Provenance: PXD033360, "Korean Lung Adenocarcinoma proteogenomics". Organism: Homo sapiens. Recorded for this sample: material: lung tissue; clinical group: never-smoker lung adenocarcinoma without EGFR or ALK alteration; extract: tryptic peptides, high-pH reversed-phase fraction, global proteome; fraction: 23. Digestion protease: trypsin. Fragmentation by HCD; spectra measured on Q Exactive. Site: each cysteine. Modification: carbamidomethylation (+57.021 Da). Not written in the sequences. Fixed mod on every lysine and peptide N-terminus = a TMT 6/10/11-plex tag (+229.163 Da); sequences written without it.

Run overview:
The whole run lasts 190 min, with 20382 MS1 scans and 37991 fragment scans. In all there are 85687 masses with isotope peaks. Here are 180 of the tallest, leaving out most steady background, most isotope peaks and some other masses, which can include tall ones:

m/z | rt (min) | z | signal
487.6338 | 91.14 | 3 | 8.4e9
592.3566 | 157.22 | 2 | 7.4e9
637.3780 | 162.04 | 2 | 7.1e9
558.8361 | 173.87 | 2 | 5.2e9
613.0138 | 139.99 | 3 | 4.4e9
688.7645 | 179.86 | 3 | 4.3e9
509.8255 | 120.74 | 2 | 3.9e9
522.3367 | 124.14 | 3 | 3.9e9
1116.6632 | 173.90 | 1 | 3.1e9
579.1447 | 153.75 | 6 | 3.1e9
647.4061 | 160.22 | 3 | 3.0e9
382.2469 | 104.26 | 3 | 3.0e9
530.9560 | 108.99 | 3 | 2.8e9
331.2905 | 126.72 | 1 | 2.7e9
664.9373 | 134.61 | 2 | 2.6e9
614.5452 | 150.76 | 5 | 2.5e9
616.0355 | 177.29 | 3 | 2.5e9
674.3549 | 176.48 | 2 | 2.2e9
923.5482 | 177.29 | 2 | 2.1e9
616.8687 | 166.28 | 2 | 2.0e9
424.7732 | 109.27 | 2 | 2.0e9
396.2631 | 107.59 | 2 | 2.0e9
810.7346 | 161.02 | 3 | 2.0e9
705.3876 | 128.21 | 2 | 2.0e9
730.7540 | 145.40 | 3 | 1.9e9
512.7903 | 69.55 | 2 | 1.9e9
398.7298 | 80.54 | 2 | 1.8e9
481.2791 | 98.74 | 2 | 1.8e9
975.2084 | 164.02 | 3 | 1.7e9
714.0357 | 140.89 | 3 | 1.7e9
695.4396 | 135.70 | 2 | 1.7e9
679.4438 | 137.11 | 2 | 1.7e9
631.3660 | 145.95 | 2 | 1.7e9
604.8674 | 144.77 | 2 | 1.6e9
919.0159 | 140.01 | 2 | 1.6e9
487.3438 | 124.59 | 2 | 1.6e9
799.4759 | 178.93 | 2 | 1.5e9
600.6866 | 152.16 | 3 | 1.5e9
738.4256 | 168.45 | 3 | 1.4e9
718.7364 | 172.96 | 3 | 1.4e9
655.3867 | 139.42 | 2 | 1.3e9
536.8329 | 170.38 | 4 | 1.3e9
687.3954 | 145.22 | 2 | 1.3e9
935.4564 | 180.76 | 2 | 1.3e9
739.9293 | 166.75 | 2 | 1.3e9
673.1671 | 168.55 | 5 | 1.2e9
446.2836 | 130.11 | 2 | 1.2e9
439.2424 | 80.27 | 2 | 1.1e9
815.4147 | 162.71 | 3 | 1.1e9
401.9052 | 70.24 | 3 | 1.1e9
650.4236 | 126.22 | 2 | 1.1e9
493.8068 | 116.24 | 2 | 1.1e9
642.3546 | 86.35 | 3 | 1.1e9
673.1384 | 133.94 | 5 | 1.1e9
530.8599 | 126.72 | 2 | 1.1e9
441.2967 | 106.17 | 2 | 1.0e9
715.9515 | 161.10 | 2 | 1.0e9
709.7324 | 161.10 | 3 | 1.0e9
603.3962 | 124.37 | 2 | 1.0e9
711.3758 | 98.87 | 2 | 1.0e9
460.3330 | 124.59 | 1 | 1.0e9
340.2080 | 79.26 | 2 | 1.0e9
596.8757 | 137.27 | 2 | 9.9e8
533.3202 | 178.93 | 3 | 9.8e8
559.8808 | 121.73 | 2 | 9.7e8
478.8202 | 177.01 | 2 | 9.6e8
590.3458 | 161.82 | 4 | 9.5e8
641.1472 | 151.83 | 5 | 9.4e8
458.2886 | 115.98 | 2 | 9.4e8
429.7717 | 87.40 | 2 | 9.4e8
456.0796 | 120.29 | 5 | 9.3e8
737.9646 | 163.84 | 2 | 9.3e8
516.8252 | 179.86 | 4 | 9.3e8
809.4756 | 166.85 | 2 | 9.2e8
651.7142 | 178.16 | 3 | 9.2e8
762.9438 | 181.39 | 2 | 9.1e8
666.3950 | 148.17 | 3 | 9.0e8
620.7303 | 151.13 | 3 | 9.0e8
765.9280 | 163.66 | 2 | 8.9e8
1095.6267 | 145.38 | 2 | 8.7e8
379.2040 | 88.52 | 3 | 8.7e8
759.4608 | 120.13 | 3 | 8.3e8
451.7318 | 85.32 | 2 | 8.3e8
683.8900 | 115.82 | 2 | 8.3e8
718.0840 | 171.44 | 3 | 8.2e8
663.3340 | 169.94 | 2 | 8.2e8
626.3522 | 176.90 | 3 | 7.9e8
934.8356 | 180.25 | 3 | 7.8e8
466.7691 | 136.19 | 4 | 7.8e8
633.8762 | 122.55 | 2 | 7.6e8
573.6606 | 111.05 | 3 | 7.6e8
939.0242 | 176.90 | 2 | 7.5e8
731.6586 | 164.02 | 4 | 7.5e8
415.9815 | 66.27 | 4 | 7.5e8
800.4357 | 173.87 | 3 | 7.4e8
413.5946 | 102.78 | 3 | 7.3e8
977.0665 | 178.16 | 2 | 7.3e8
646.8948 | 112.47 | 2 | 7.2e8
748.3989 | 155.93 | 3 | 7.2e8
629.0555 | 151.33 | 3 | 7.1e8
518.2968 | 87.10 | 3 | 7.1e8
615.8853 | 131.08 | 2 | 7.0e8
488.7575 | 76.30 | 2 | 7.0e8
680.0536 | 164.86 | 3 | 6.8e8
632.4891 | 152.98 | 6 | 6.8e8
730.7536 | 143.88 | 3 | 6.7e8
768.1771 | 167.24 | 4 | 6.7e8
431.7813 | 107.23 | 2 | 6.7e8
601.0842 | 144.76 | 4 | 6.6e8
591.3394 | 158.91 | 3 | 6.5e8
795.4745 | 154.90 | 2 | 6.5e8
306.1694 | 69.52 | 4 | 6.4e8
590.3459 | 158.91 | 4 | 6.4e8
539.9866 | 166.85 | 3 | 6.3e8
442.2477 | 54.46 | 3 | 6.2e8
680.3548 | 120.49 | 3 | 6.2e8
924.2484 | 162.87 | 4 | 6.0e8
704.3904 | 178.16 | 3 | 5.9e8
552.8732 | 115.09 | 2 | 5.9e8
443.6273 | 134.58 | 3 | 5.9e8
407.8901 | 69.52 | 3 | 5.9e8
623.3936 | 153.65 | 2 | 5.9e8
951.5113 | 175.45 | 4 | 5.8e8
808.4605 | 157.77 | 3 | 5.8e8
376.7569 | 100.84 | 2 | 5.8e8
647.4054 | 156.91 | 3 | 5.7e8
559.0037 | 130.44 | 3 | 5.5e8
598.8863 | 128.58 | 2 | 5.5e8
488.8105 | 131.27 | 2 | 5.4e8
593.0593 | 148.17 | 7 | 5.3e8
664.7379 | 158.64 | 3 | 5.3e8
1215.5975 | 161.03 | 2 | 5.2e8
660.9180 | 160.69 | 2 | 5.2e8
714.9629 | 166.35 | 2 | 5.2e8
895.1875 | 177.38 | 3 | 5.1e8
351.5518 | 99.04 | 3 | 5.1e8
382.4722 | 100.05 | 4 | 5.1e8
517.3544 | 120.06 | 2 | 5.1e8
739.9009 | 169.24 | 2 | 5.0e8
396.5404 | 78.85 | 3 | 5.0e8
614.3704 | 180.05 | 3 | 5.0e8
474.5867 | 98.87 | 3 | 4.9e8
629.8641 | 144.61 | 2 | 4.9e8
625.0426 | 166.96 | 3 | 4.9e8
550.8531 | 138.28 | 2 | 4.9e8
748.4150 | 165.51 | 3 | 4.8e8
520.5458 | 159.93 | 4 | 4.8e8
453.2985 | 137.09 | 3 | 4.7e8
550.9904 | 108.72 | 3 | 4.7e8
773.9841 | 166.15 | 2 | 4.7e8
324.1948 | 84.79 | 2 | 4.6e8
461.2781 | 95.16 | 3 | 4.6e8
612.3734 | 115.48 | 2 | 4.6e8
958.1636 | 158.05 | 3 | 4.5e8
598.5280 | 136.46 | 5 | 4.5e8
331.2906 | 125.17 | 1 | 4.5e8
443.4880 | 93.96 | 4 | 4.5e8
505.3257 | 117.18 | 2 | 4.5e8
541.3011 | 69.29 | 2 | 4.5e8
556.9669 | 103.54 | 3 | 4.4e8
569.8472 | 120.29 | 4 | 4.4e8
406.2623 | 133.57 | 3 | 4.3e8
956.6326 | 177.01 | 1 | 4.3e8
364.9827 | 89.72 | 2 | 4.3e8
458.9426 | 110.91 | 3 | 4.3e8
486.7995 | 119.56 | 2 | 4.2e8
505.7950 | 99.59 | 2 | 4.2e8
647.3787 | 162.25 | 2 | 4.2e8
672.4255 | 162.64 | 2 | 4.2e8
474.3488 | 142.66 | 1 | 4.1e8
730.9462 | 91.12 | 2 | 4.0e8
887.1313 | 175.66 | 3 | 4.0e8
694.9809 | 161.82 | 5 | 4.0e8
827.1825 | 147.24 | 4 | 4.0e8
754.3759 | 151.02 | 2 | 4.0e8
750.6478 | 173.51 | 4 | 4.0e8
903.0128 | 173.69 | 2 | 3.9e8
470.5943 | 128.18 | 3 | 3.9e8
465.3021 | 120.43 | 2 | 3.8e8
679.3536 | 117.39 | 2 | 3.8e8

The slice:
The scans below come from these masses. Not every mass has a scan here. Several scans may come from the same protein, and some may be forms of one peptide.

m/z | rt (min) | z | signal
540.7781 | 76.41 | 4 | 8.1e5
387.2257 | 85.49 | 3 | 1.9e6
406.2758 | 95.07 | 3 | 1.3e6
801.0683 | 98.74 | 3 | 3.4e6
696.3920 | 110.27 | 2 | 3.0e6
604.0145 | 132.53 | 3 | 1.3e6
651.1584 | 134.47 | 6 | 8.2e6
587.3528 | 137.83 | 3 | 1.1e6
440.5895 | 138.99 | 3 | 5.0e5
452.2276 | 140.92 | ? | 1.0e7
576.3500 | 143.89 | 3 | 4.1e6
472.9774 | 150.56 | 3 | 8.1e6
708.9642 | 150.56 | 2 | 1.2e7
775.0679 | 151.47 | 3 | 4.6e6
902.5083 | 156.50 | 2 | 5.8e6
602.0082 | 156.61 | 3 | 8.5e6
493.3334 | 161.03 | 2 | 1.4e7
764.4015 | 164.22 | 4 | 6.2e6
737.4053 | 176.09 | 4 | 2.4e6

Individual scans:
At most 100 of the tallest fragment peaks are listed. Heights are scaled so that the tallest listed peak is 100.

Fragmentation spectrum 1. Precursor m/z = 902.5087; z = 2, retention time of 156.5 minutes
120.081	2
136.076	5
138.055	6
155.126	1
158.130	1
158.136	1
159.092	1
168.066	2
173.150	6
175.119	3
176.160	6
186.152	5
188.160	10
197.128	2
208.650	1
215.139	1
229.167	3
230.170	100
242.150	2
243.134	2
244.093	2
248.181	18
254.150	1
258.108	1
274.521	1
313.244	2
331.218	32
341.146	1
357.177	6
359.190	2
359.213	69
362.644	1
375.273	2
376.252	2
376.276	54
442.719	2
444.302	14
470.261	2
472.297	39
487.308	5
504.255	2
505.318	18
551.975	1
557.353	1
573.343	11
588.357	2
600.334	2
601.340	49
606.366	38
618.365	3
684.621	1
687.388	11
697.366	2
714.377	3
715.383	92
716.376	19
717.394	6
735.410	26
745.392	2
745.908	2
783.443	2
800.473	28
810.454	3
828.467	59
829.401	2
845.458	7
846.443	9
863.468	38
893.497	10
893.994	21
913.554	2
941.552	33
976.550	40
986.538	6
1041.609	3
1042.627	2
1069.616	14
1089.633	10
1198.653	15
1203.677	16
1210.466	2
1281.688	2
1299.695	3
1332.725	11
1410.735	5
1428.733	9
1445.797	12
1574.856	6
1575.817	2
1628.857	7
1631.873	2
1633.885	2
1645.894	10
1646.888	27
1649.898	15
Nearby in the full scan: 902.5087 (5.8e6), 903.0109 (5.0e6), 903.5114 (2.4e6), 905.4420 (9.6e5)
Annotation:
mz,ion
230.170,tag ion
715.383,b4
359.213,b1
828.467,b5
376.276,y1
601.340,b3
976.550,y6
472.297,b2
606.366,y3
863.468,y5
941.552,b6
331.218,a1
800.473,a5
735.410,y4
893.994,prec-NH3^2+
505.318,y2
1203.677,y8
1198.653,b8
444.302,a2
1069.616,b7
1445.797,y10
687.388,a4
1332.725,y9
573.343,a3
893.497,prec-H2O^2+
1089.633,y7
846.443,y5-NH3
1428.733,b10
845.458,y5-H2O
357.177,internal LEN
717.394,y4-H2O
1410.735,b10-H2O
487.308,y2-H2O
1041.609,a7
1299.695,b9
810.454,b5-H2O
913.554,a6
588.357,y3-H2O
1281.688,b9-H2O
242.150,internal IQ
244.093,internal EN
470.261,internal LENI
697.366,b4-H2O
243.134,internal LE
258.108,internal QE
215.139,internal LE-CO
Suggested sequence: ELENIIQETEK
How sure: almost certain
Source protein: Protein OS-9 (OS9, Q13438)

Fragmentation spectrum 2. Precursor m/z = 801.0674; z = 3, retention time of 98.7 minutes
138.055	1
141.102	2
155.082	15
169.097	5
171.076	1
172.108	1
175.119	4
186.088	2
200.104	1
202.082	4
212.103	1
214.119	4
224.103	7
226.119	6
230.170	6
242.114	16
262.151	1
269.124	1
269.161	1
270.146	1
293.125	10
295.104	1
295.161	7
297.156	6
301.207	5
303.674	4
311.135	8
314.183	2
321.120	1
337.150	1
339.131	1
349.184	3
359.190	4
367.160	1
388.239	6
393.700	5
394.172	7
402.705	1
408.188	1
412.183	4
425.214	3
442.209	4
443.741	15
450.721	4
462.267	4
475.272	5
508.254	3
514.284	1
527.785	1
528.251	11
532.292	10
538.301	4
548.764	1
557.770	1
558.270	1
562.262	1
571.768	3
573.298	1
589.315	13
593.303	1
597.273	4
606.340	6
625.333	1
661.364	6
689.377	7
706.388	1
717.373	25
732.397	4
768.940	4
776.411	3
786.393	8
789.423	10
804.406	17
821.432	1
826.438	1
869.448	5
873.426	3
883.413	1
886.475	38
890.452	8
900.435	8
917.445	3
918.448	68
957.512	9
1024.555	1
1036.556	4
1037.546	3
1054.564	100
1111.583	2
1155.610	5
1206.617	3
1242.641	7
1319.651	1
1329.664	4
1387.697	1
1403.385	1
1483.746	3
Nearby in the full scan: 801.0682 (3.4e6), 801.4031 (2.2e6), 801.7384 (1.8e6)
Annotation:
mz,ion
1054.564,y11
918.448,b8
886.475,y9
717.373,b6
804.406,b7
242.114,internal PGS
443.741,y9^2+
155.082,internal PG
589.315,b5
789.423,y8
532.292,b4
957.512,y10
890.452,a8
900.435,b8-H2O
786.393,b7-H2O
1242.641,y13
224.103,internal PGS-H2O
689.377,a6
230.170,tag ion
388.239,b2
297.156,internal APGA
226.119,internal APG
661.364,y6
869.448,y9-NH3
475.272,b3
169.097,internal PA
1155.610,y12
301.207,b1
732.397,y7
175.119,y1
462.267,y4
1329.664,y14
538.301,internal PGAAQL
1036.556,y11-H2O
202.082,internal SN
1037.546,y11-NH3
425.214,internal PGAAQ
349.184,y3
776.411,a7
1483.746,y16
141.102,internal PA-CO
186.088,internal GQ
172.108,internal AQ-CO
269.124,internal NPG
527.785,y11^2+
262.151,y2
270.146,internal TPA
212.103,internal NP
514.284,b4-H2O
200.104,internal AQ
573.298,y5-NH3
Suggested sequence: ASSGGQSNPGSSTPAPGAAQLSSR
How sure: almost certain
Source protein: Nostrin (NOSTRIN, Q8IVI9)

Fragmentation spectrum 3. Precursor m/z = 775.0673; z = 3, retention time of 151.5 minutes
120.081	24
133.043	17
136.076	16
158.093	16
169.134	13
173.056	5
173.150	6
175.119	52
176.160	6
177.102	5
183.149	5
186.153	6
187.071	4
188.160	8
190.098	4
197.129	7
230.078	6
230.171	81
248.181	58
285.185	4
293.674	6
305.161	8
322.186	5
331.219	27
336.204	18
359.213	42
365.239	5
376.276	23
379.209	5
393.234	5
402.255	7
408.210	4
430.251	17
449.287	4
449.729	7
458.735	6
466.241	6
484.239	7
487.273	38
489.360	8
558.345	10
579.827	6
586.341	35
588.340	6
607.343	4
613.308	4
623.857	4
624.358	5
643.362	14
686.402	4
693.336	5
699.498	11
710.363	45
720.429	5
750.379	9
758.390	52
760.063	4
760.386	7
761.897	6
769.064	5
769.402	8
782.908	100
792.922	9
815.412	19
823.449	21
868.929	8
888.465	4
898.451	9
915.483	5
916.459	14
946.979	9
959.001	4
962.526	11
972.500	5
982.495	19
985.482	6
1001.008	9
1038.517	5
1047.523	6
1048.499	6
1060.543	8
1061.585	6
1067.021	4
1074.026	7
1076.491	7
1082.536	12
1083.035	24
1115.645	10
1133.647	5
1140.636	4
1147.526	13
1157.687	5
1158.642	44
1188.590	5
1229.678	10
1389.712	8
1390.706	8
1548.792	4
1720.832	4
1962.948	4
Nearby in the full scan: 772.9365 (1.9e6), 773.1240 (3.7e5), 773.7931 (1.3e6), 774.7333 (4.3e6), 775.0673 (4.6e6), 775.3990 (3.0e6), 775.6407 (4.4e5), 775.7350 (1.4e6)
Annotation:
mz,ion
782.908,y14^2+
230.171,tag ion
758.390,b6
175.119,y1
710.363,y6
1158.642,y10-NH3
359.213,b1
487.273,b3
586.341,b4
331.219,a1
120.081,imm. F
823.449,y7
982.495,y19^2+
815.412,b7
430.251,b2
133.043,imm. C(cam)
158.093,y1-NH3
643.362,b5
916.459,b8
1147.526,b10
169.134,internal PV-CO
962.526,y8-NH3
1229.678,y11-NH3
558.345,a4
946.979,y18^2+
1001.008,b18^2+
898.451,b8-H2O
750.379,b13^2+
1390.706,y12-NH3 13C
868.929,y16^2+
1389.712,y12-NH3
769.402,prec-NH3^3+ 13C
305.161,y2-NH3
1076.491,b9
197.129,internal PV
402.255,a2
1061.585,y9-NH3
588.340,y10^2+
466.241,y4
1048.499,a9
230.078,internal GN[+0.9840]G
579.827,y10-NH3^2+
322.186,y2
693.336,y6-NH3
624.358,y11^2+ 13C
379.209,y3
972.500,b17^2+
173.056,internal GN[+0.9840]
769.064,prec-NH3^3+
888.465,a8
613.308,y5
623.857,y11^2+
Suggested sequence: EAGVGN[+0.9840]GTCAPVRLPFSGFR picked at isotope +1
How sure: highly likely
Source protein: m7GpppX diphosphatase (DCPS, Q96C86)

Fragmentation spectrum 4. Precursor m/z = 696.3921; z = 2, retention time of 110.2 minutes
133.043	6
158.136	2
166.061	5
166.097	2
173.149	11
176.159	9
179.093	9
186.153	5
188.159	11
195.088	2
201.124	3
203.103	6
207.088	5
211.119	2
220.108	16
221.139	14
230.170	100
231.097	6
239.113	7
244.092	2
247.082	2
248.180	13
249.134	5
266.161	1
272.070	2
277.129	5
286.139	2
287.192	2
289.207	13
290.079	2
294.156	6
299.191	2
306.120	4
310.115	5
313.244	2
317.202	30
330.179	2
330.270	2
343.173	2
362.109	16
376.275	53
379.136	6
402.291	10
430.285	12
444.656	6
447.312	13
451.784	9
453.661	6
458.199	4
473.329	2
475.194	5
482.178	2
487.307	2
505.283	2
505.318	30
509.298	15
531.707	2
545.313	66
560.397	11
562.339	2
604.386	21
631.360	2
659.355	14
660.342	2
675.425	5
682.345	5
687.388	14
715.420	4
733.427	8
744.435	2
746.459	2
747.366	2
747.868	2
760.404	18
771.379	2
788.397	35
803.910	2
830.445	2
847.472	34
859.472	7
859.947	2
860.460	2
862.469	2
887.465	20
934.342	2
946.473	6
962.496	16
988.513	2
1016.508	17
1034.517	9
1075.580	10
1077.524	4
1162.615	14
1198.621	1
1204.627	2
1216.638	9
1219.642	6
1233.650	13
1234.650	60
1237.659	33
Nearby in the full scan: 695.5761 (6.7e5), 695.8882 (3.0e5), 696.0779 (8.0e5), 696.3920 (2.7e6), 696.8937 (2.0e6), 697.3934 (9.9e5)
Annotation:
mz,ion
230.170,tag ion
545.313,b3
376.275,y1
788.397,b5
847.472,y5
505.318,y2
317.202,b1
604.386,y3
887.465,b6
760.404,a5
1016.508,b7
962.496,y6
659.355,b4
687.388,prec-H2O^2+
289.207,a1
430.285,b2
1075.580,y7
402.291,a2
733.427,y4
859.472,a6
715.420,y4-H2O
988.513,a7
487.307,y2-H2O
830.445,y5-NH3
631.360,a4
244.092,internal NE
Suggested sequence: SLDNEVEK
How sure: almost certain
Source protein: Nostrin (NOSTRIN, Q8IVI9)

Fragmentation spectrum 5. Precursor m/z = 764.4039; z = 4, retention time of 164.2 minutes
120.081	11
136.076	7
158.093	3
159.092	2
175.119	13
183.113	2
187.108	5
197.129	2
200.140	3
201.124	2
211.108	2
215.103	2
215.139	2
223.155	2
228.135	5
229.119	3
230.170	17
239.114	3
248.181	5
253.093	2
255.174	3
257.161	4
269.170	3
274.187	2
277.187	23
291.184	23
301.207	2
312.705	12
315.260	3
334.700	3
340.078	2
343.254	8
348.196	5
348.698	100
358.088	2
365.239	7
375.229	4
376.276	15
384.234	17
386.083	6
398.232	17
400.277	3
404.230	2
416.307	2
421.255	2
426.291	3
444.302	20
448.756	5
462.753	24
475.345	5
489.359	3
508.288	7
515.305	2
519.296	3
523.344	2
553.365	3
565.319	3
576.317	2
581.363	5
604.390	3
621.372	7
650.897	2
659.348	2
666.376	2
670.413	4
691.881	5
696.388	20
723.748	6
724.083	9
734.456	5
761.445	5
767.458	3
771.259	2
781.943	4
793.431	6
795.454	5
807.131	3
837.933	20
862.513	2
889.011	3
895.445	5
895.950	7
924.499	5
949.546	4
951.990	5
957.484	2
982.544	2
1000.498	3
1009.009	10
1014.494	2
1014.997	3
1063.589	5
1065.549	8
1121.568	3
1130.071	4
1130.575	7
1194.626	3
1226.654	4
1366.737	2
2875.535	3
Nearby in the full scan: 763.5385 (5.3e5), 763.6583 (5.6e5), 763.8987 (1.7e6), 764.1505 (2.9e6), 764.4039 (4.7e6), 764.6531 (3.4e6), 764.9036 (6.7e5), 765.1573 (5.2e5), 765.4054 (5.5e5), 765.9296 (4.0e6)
Annotation:
mz,ion
348.698,b4^2+
462.753,b6^2+
291.184,b3^2+
696.388,b4
444.302,b2
837.933,y13^2+
230.170,tag ion
398.232,b5^2+
175.119,y1
120.081,imm. F
1009.009,y16^2+
1065.549,y17^2+
343.254,b1
508.288,y4
895.950,y14^2+ 13C
621.372,y5
136.076,imm. Y
1130.575,y18^2+ 13C
581.363,b3
228.135,internal LN
951.990,y15^2+
1063.589,y9
895.445,y14^2+
691.881,y11^2+
734.456,y6
924.499,b6
187.108,internal DV-CO
795.454,b5
1226.654,y10
1130.071,y18^2+
949.546,y8
257.161,y2-NH3
1000.498,y16-NH3^2+
519.296,b7^2+
426.291,b2-H2O
315.260,a1
200.140,internal LN-CO
1121.568,y18-NH3^2+
239.114,internal TH
767.458,a5
229.119,internal VE
553.365,a3
158.093,y1-NH3
421.255,y3
183.113,internal LS-H2O
215.103,internal DV
576.317,b8^2+
201.124,internal LS
404.230,y3-NH3
274.187,y2
253.093,internal HD
862.513,y7
416.307,a2
211.108,internal VE-H2O
Suggested sequence: LTHDVELNLDYERYNSQLLSFVR picked at isotope +1
How sure: almost certain
Source protein: Transferrin receptor protein 1 (TFRC, P02786)

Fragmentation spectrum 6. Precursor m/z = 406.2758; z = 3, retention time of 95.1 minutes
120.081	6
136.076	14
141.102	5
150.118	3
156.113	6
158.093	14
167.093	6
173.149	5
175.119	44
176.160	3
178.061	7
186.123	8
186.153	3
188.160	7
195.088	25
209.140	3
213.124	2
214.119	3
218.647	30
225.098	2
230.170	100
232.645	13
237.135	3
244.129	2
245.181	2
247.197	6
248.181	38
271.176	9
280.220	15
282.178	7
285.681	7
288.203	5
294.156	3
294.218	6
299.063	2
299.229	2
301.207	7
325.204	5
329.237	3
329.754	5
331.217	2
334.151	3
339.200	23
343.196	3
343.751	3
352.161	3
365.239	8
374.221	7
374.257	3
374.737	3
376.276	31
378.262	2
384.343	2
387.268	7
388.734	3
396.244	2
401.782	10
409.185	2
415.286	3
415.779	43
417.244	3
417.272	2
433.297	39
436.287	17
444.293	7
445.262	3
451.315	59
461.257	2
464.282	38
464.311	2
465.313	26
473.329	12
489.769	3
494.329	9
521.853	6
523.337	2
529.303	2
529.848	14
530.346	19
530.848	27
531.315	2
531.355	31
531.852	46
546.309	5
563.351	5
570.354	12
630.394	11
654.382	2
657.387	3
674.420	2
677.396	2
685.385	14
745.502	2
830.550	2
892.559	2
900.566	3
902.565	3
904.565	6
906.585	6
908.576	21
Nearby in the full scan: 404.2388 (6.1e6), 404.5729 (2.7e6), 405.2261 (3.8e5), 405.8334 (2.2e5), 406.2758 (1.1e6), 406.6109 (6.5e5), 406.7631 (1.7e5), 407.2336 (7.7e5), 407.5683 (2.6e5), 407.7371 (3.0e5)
Annotation:
mz,ion
230.170,tag ion
175.119,y1
415.779,b4^2+
465.313,b5^2+
158.093,y1-NH3
630.394,y6
271.176,y2-NH3
444.293,y4
387.268,y3
294.218,b1^2+
521.853,b6^2+
288.203,y2
343.751,b2^2+
378.262,b3-H2O^2+
830.550,b4
Suggested sequence: KVSGVLR
How sure: almost certain
Source protein: tRNA (guanine-N(7)-)-methyltransferase non-catalytic subunit WDR4 (WDR4, P57081)

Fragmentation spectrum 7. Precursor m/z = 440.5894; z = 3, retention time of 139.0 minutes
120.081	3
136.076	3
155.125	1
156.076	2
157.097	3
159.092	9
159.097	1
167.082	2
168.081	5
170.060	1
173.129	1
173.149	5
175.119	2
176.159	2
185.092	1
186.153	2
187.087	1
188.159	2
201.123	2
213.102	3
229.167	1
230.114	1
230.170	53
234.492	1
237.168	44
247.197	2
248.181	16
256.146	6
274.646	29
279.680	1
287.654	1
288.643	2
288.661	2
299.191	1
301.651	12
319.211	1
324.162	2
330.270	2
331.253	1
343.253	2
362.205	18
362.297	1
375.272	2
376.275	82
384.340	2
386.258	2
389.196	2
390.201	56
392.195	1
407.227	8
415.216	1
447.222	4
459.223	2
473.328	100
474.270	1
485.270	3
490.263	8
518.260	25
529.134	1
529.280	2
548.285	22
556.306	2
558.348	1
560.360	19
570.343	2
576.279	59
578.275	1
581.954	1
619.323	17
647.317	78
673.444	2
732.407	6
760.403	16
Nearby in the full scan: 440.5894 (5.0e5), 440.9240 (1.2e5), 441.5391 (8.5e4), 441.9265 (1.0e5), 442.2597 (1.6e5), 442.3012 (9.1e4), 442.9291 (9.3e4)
Annotation:
mz,ion
473.328,y2
376.275,y1
647.317,b3
576.279,b2
390.201,b1
230.170,tag ion
237.168,y2^2+
548.285,a2
560.360,y3
362.205,a1
619.323,a3
760.403,b4
159.092,imm. W
732.407,a4
157.097,internal SP-CO
167.082,internal SP-H2O
673.444,y4
201.123,internal LS
173.129,internal LS-CO
185.092,internal SP
Suggested sequence: CWALSPK
How sure: almost certain
Source protein: Inactive tyrosine-protein kinase 7 (PTK7, Q13308)

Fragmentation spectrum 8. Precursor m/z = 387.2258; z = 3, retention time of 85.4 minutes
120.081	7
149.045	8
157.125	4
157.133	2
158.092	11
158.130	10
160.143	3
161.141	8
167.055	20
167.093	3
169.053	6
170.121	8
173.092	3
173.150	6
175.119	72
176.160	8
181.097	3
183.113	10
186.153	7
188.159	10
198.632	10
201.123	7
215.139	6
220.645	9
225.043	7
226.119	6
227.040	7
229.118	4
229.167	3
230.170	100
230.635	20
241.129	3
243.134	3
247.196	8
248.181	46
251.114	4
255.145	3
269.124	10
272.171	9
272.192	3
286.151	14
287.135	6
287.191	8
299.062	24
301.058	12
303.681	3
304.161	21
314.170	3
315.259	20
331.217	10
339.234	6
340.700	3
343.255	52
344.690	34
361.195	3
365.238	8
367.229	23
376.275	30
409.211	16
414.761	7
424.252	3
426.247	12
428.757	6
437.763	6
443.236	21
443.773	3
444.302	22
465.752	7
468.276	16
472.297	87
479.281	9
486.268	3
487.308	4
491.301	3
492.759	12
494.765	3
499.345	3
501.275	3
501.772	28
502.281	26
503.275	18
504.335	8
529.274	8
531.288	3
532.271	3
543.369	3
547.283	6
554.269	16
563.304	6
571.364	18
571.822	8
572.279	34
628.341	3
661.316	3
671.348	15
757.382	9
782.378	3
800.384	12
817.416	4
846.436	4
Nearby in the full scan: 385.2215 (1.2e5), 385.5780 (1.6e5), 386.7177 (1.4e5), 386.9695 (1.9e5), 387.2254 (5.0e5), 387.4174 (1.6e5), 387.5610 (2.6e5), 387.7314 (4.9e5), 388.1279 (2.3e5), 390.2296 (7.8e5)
Annotation:
mz,ion
230.170,tag ion
472.297,b2
175.119,y1
343.255,b1
344.690,y5^2+
572.279,y4-NH3
444.302,a2
304.161,y2
443.236,y3-NH3
315.259,a1
230.635,y3^2+
571.364,b3
409.211,y6^2+
671.348,y5-NH3
286.151,y2-H2O
800.384,y6-NH3
158.092,y1-NH3
428.757,b5^2+
287.135,y2-NH3
817.416,y6
543.369,a3
Suggested sequence: LEVERER
How sure: highly likely
Source protein: Anion exchange protein 2 (SLC4A2, P04920)

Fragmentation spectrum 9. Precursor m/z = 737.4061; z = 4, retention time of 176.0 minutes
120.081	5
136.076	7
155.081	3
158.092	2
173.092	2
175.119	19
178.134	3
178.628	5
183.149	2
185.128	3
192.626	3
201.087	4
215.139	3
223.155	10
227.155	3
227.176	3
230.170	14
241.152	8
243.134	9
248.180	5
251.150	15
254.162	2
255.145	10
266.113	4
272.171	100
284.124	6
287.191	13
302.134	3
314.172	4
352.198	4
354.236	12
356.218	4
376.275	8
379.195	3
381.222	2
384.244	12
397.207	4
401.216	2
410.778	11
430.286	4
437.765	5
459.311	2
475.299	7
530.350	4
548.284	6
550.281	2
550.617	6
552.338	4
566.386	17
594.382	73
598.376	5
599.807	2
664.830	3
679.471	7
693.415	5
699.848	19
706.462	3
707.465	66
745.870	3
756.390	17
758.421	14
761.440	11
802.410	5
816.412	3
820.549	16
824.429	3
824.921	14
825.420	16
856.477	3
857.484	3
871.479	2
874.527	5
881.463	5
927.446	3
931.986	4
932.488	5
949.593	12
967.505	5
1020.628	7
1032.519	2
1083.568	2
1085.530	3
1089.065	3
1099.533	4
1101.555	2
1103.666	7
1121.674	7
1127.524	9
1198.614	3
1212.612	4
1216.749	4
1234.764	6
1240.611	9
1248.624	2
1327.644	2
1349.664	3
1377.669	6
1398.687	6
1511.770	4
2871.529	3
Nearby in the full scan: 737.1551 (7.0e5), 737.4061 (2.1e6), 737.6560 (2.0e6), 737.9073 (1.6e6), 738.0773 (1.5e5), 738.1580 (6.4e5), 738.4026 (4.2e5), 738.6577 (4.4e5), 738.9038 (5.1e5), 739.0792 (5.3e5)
Annotation:
mz,ion
272.171,y2
594.382,b4
707.465,b5
175.119,y1
566.386,a4
820.549,b6
251.150,internal LH
230.170,tag ion
758.421,y6
287.191,b1
384.244,b2
949.593,b7
223.155,internal LH-CO
255.145,y2-NH3
243.134,internal LE
1020.628,b8
1121.674,b9
679.471,a5
1103.666,b9-H2O
1398.687,y12-CH4SO
548.284,y4
284.124,internal EAT-H2O
1234.764,b10
120.081,imm. F
352.198,internal TLH
1216.749,b10-H2O
356.218,internal ILE
201.087,internal EA
1511.770,y13-CH4SO
314.172,internal LEA
227.176,internal II
185.128,internal LA
215.139,internal TL
1198.614,y10-CH4SO
302.134,internal EAT
155.081,internal AT-H2O
1085.530,y9-CH4SO
254.162,y2-H2O
158.092,y1-NH3
173.092,internal AT
1327.644,y11-CH4SO
401.216,y3
Suggested sequence: GPPIILEATLHLAEIEDM[+15.9949]PLFEPR
How sure: highly likely
Source protein: Inactive tyrosine-protein kinase 7 (PTK7, Q13308)

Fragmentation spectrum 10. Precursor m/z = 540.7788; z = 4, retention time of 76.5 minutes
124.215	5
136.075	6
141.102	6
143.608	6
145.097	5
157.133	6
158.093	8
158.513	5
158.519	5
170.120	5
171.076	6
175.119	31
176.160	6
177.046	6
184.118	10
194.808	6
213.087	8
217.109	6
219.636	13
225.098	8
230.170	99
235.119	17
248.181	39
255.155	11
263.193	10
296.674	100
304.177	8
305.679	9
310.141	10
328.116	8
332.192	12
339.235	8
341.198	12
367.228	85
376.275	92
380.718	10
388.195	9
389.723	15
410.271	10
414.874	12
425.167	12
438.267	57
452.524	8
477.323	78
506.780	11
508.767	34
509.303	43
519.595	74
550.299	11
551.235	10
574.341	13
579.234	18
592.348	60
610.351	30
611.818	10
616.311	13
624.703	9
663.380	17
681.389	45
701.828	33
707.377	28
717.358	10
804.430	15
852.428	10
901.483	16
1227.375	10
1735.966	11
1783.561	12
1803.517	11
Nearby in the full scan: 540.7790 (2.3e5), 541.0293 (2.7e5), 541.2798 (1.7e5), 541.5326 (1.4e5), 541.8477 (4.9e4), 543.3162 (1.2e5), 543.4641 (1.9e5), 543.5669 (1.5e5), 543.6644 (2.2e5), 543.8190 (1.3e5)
Annotation:
mz,ion
230.170,tag ion
376.275,y1
367.228,b1
477.323,y2
592.348,y3
438.267,b2
681.389,b5
509.303,b3
610.351,b4
707.377,y4
579.234,internal PPHSC
663.380,b5-H2O
235.119,internal PH
901.483,y6
389.723,b6^2+
804.430,y5
574.341,y3-H2O
219.636,b2^2+
332.192,b5-H2O^2+
425.167,internal PPDD
341.198,b5^2+
506.780,b8^2+
550.299,b9^2+
255.155,b3^2+
184.118,b1^2+
410.271,a2
380.718,b6-H2O^2+
310.141,internal PPD
305.679,b4^2+
213.087,internal PD
225.098,internal HS
328.116,internal PDD
339.235,a1
Suggested sequence: HAATAPPHSCPPDDTK
How sure: almost certain
Source protein: Centromere protein C (CENPC, Q03188)

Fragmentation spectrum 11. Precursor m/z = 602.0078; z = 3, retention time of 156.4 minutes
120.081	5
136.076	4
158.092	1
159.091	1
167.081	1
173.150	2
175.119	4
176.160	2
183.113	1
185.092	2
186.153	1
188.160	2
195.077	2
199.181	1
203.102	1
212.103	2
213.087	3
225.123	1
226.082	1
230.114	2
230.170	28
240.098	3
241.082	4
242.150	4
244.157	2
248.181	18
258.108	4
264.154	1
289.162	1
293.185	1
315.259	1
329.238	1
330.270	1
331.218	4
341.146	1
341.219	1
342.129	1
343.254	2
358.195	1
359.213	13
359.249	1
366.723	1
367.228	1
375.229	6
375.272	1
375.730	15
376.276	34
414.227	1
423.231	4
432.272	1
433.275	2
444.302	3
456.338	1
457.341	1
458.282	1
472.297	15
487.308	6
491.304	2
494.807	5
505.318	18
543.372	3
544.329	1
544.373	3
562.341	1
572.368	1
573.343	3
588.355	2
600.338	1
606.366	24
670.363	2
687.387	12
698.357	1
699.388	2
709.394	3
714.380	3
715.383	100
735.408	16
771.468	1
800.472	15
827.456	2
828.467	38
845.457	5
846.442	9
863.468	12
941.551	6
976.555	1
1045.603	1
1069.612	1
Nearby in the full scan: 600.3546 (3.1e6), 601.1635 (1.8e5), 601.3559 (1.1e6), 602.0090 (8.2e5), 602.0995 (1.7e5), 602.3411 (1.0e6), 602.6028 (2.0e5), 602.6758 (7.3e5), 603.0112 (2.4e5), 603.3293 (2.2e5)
The same neutral mass as scan 1, in a different charge state and at about the same time. Shared peaks include scan 1's b6, b7, y1, y2, y3, y4, y5 and y6.
Annotation:
mz,ion
715.383,b4
828.467,b5
376.276,y1
230.170,tag ion
606.366,y3
505.318,y2
735.408,y4
472.297,b2
800.472,a5
359.213,b1
863.468,y5
687.387,a4
846.442,y5-NH3
941.551,b6
487.308,y2-H2O
845.457,y5-H2O
423.231,y5-H2O^2+
331.218,a1
242.150,internal IQ
258.108,internal QE
444.302,a2
573.343,a3
240.098,internal QE-H2O
230.114,internal QE-CO
244.157,y2-H2O^2+
588.355,y3-H2O
698.357,b4-NH3
976.555,y6
1069.612,b7
341.219,internal NII
359.249,y1-NH3
Suggested sequence: ELENIIQETEK
How sure: almost certain
Source protein: Protein OS-9 (OS9, Q13438)

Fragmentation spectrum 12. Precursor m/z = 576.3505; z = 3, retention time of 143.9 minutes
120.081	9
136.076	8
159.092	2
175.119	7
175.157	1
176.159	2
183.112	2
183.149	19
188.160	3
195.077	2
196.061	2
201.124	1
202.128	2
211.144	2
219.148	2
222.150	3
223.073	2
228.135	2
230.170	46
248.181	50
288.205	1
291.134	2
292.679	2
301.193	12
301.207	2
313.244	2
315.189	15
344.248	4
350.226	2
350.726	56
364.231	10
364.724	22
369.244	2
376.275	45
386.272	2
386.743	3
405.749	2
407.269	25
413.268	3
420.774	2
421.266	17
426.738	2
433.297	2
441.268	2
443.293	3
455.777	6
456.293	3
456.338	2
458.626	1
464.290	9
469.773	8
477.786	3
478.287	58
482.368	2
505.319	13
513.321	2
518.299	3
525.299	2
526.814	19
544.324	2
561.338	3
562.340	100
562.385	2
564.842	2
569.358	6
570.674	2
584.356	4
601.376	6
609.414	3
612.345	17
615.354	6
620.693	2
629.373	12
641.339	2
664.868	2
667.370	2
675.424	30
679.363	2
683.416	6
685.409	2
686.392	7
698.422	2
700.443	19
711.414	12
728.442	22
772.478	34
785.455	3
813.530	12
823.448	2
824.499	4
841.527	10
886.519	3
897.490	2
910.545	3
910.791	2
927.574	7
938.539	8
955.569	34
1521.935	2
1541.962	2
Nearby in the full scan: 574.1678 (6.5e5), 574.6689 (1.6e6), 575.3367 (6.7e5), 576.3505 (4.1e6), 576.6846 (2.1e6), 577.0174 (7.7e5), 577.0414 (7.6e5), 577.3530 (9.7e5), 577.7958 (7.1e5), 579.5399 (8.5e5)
Annotation:
mz,ion
562.340,y3
478.287,b6^2+
230.170,tag ion
376.275,y1
772.478,y5
955.569,b6
675.424,y4
364.724,b4^2+
728.442,b4
700.443,a4
183.149,internal PL-CO
526.814,b7^2+
612.345,b3-NH3
421.266,b5^2+
315.189,b3^2+
505.319,y2
813.530,a5
629.373,b3
711.414,b4-NH3
841.527,b5
469.773,b6-NH3^2+
938.539,b6-NH3
927.574,a6
601.376,a3
824.499,b5-NH3
386.743,y5^2+
886.519,y6
443.293,b2
222.150,b2^2+
518.299,b7-NH3^2+
544.324,y3-H2O
159.092,imm. W
211.144,internal PL
228.135,internal IN
386.272,b1
570.674,prec-NH3^3+
Suggested sequence: RGWVINPLGEK
How sure: almost certain
Source protein: Anion exchange protein 2 (SLC4A2, P04920)

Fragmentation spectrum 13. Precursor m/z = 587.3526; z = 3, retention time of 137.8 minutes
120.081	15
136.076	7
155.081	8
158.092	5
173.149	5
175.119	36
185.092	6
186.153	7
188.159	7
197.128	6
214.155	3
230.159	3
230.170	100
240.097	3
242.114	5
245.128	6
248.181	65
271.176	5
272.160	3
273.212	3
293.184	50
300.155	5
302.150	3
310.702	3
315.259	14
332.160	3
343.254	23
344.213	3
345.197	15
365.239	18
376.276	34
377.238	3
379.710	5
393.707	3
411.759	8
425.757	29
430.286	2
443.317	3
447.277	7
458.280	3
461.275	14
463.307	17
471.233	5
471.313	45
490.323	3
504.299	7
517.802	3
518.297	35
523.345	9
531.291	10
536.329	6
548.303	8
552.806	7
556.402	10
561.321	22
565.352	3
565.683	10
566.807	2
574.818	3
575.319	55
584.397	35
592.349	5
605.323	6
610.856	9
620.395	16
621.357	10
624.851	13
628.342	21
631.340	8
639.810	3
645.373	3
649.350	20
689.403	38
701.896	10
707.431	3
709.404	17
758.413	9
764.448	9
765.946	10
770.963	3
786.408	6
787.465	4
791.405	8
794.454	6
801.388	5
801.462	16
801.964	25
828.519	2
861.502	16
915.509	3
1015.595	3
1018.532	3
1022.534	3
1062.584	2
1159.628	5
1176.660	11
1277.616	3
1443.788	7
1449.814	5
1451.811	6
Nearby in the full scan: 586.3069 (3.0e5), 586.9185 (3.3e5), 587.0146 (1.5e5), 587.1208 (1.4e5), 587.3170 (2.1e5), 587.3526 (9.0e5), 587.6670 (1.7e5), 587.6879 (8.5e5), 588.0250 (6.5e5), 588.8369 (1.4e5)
Annotation:
mz,ion
230.170,tag ion
575.319,y3-NH3
471.313,b2
689.403,y4
584.397,b3
376.276,y1
343.254,b1
709.404,y10^2+
463.307,y2
120.081,imm. F
315.259,a1
1176.660,y8
556.402,a3
536.329,b7^2+
1159.628,y8-NH3
592.349,y3
645.373,y9^2+
915.509,y6-NH3
332.160,internal PFS
443.317,a2
1062.584,y7-NH3
828.519,b5
Suggested sequence: LQIPFSRPESK
How sure: highly likely
Source protein: Guanine nucleotide-binding protein subunit alpha-15 (GNA15, P30679)

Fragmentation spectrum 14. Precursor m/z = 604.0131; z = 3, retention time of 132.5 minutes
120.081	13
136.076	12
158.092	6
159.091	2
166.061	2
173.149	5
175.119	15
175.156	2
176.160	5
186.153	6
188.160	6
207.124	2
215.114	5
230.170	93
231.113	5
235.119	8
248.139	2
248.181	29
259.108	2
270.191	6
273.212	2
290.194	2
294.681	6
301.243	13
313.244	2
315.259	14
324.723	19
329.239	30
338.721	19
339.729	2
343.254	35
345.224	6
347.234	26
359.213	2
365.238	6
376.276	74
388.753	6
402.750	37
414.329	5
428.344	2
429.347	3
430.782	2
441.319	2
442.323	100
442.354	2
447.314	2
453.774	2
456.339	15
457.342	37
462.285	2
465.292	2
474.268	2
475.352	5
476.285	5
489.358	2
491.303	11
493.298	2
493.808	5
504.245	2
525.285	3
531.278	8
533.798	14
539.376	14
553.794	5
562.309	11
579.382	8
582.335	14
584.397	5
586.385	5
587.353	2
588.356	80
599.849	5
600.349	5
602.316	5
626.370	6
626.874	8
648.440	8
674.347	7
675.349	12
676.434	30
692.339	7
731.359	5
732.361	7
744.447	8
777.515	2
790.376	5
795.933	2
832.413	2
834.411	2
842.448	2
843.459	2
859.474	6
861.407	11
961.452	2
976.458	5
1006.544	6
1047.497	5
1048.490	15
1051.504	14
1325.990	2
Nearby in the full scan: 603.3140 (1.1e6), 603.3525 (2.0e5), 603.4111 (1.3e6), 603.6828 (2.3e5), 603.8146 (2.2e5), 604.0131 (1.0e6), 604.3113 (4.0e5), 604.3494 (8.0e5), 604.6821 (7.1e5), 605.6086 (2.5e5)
Annotation:
mz,ion
442.323,b2
230.170,tag ion
588.356,y3
376.276,y1
402.750,b5^2+
329.239,b1
676.434,b4
338.721,b4^2+
539.376,b3
533.798,b7^2+
301.243,a1
120.081,imm. F
562.309,b8^2+
491.303,y2
744.447,y5
648.440,a4
235.119,internal PH
294.681,y3^2+
1006.544,y7
859.474,y6
476.285,b6^2+
553.794,b8-NH3^2+
414.329,a2
525.285,b7-NH3^2+
207.124,internal PH-CO
842.448,y6-NH3
Suggested sequence: VIPHQFDGVPDK
How sure: almost certain
Source protein: Ecotropic viral integration site 5 protein homolog (EVI5, O60447)

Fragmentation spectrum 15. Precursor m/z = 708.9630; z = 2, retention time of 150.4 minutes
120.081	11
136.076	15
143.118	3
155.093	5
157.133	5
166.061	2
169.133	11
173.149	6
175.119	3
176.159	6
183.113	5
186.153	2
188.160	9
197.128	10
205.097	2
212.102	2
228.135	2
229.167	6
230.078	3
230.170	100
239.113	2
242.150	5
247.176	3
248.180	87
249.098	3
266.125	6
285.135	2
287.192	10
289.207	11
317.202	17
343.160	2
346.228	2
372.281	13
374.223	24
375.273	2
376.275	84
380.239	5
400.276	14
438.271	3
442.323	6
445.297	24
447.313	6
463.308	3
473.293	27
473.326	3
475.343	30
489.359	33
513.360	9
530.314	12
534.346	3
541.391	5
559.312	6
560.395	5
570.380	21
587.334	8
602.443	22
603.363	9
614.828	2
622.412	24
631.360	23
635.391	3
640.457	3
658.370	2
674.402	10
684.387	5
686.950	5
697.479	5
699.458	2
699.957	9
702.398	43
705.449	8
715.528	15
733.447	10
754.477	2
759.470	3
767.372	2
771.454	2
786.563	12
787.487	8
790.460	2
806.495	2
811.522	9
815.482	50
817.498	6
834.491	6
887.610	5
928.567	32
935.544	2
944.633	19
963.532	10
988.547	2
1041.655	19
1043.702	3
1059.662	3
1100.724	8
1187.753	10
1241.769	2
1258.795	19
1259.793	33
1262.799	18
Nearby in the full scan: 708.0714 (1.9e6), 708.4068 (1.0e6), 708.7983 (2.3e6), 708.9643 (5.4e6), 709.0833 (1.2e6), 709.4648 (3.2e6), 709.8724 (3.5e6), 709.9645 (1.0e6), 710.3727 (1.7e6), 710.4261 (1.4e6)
Annotation:
mz,ion
230.170,tag ion
376.275,y1
815.482,b7
702.398,b6
489.359,y2
928.567,b8
473.293,b3
374.223,b2
445.297,a3
631.360,b5
602.443,y3
944.633,y7
1041.655,b9
317.202,b1
715.528,y4
530.314,b4
786.563,y5
289.207,a1
674.402,a6
603.363,a5
699.957,prec-H2O^2+
1100.724,y9
787.487,a7
887.610,y6
684.387,b6-H2O
1043.702,y8
346.228,a2
Suggested sequence: SGVGTALLLK
How sure: almost certain
Source protein: Transferrin receptor protein 1 (TFRC, P02786)

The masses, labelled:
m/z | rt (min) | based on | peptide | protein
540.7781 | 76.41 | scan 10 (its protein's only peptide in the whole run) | HAATAPPHSCPPDDTK | CENPC (rests on one peptide)
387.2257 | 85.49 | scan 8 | LEVERER | SLC4A2
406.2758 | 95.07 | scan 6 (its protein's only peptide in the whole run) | KVSGVLR | WDR4 (rests on one peptide)
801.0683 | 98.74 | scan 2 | ASSGGQSNPGSSTPAPGAAQLSSR | NOSTRIN
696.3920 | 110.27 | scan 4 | SLDNEVEK | NOSTRIN
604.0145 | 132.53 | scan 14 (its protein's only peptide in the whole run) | VIPHQFDGVPDK | EVI5 (rests on one peptide)
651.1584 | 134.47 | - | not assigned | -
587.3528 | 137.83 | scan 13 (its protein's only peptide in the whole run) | LQIPFSRPESK | GNA15 (rests on one peptide)
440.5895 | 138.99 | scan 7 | CWALSPK | PTK7
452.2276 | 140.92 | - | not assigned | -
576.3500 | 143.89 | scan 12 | RGWVINPLGEK | SLC4A2
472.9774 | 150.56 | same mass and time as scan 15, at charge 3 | SGVGTALLLK | TFRC
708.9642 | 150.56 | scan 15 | SGVGTALLLK | TFRC
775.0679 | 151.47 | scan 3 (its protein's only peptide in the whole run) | EAGVGN[+0.9840]GTCAPVRLPFSGFR picked at isotope +1 | DCPS (rests on one peptide)
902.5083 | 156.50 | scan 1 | ELENIIQETEK | OS9
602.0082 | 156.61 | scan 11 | ELENIIQETEK | OS9
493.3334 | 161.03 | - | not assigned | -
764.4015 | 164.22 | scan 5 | LTHDVELNLDYERYNSQLLSFVR picked at isotope +1 | TFRC
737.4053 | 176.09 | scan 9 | GPPIILEATLHLAEIEDM[+15.9949]PLFEPR | PTK7

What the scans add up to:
- Scans 2 and 4: 2 peptides of Nostrin (NOSTRIN, Q8IVI9). These scans cover residues 114-121 and 418-441 of its 506 residues.
- Scans 5 and 15: 2 peptides of Transferrin receptor protein 1 (TFRC, P02786). These scans cover residues 419-428 and 601-623 of its 760 residues.
- Scans 7 and 9: 2 peptides of Inactive tyrosine-protein kinase 7 (PTK7, Q13308). These scans cover residues 308-331 and 1043-1049 of its 1070 residues.
- Scans 8 and 12: 2 peptides of Anion exchange protein 2 (SLC4A2, P04920). These scans cover residues 478-484 and 976-986 of its 1241 residues.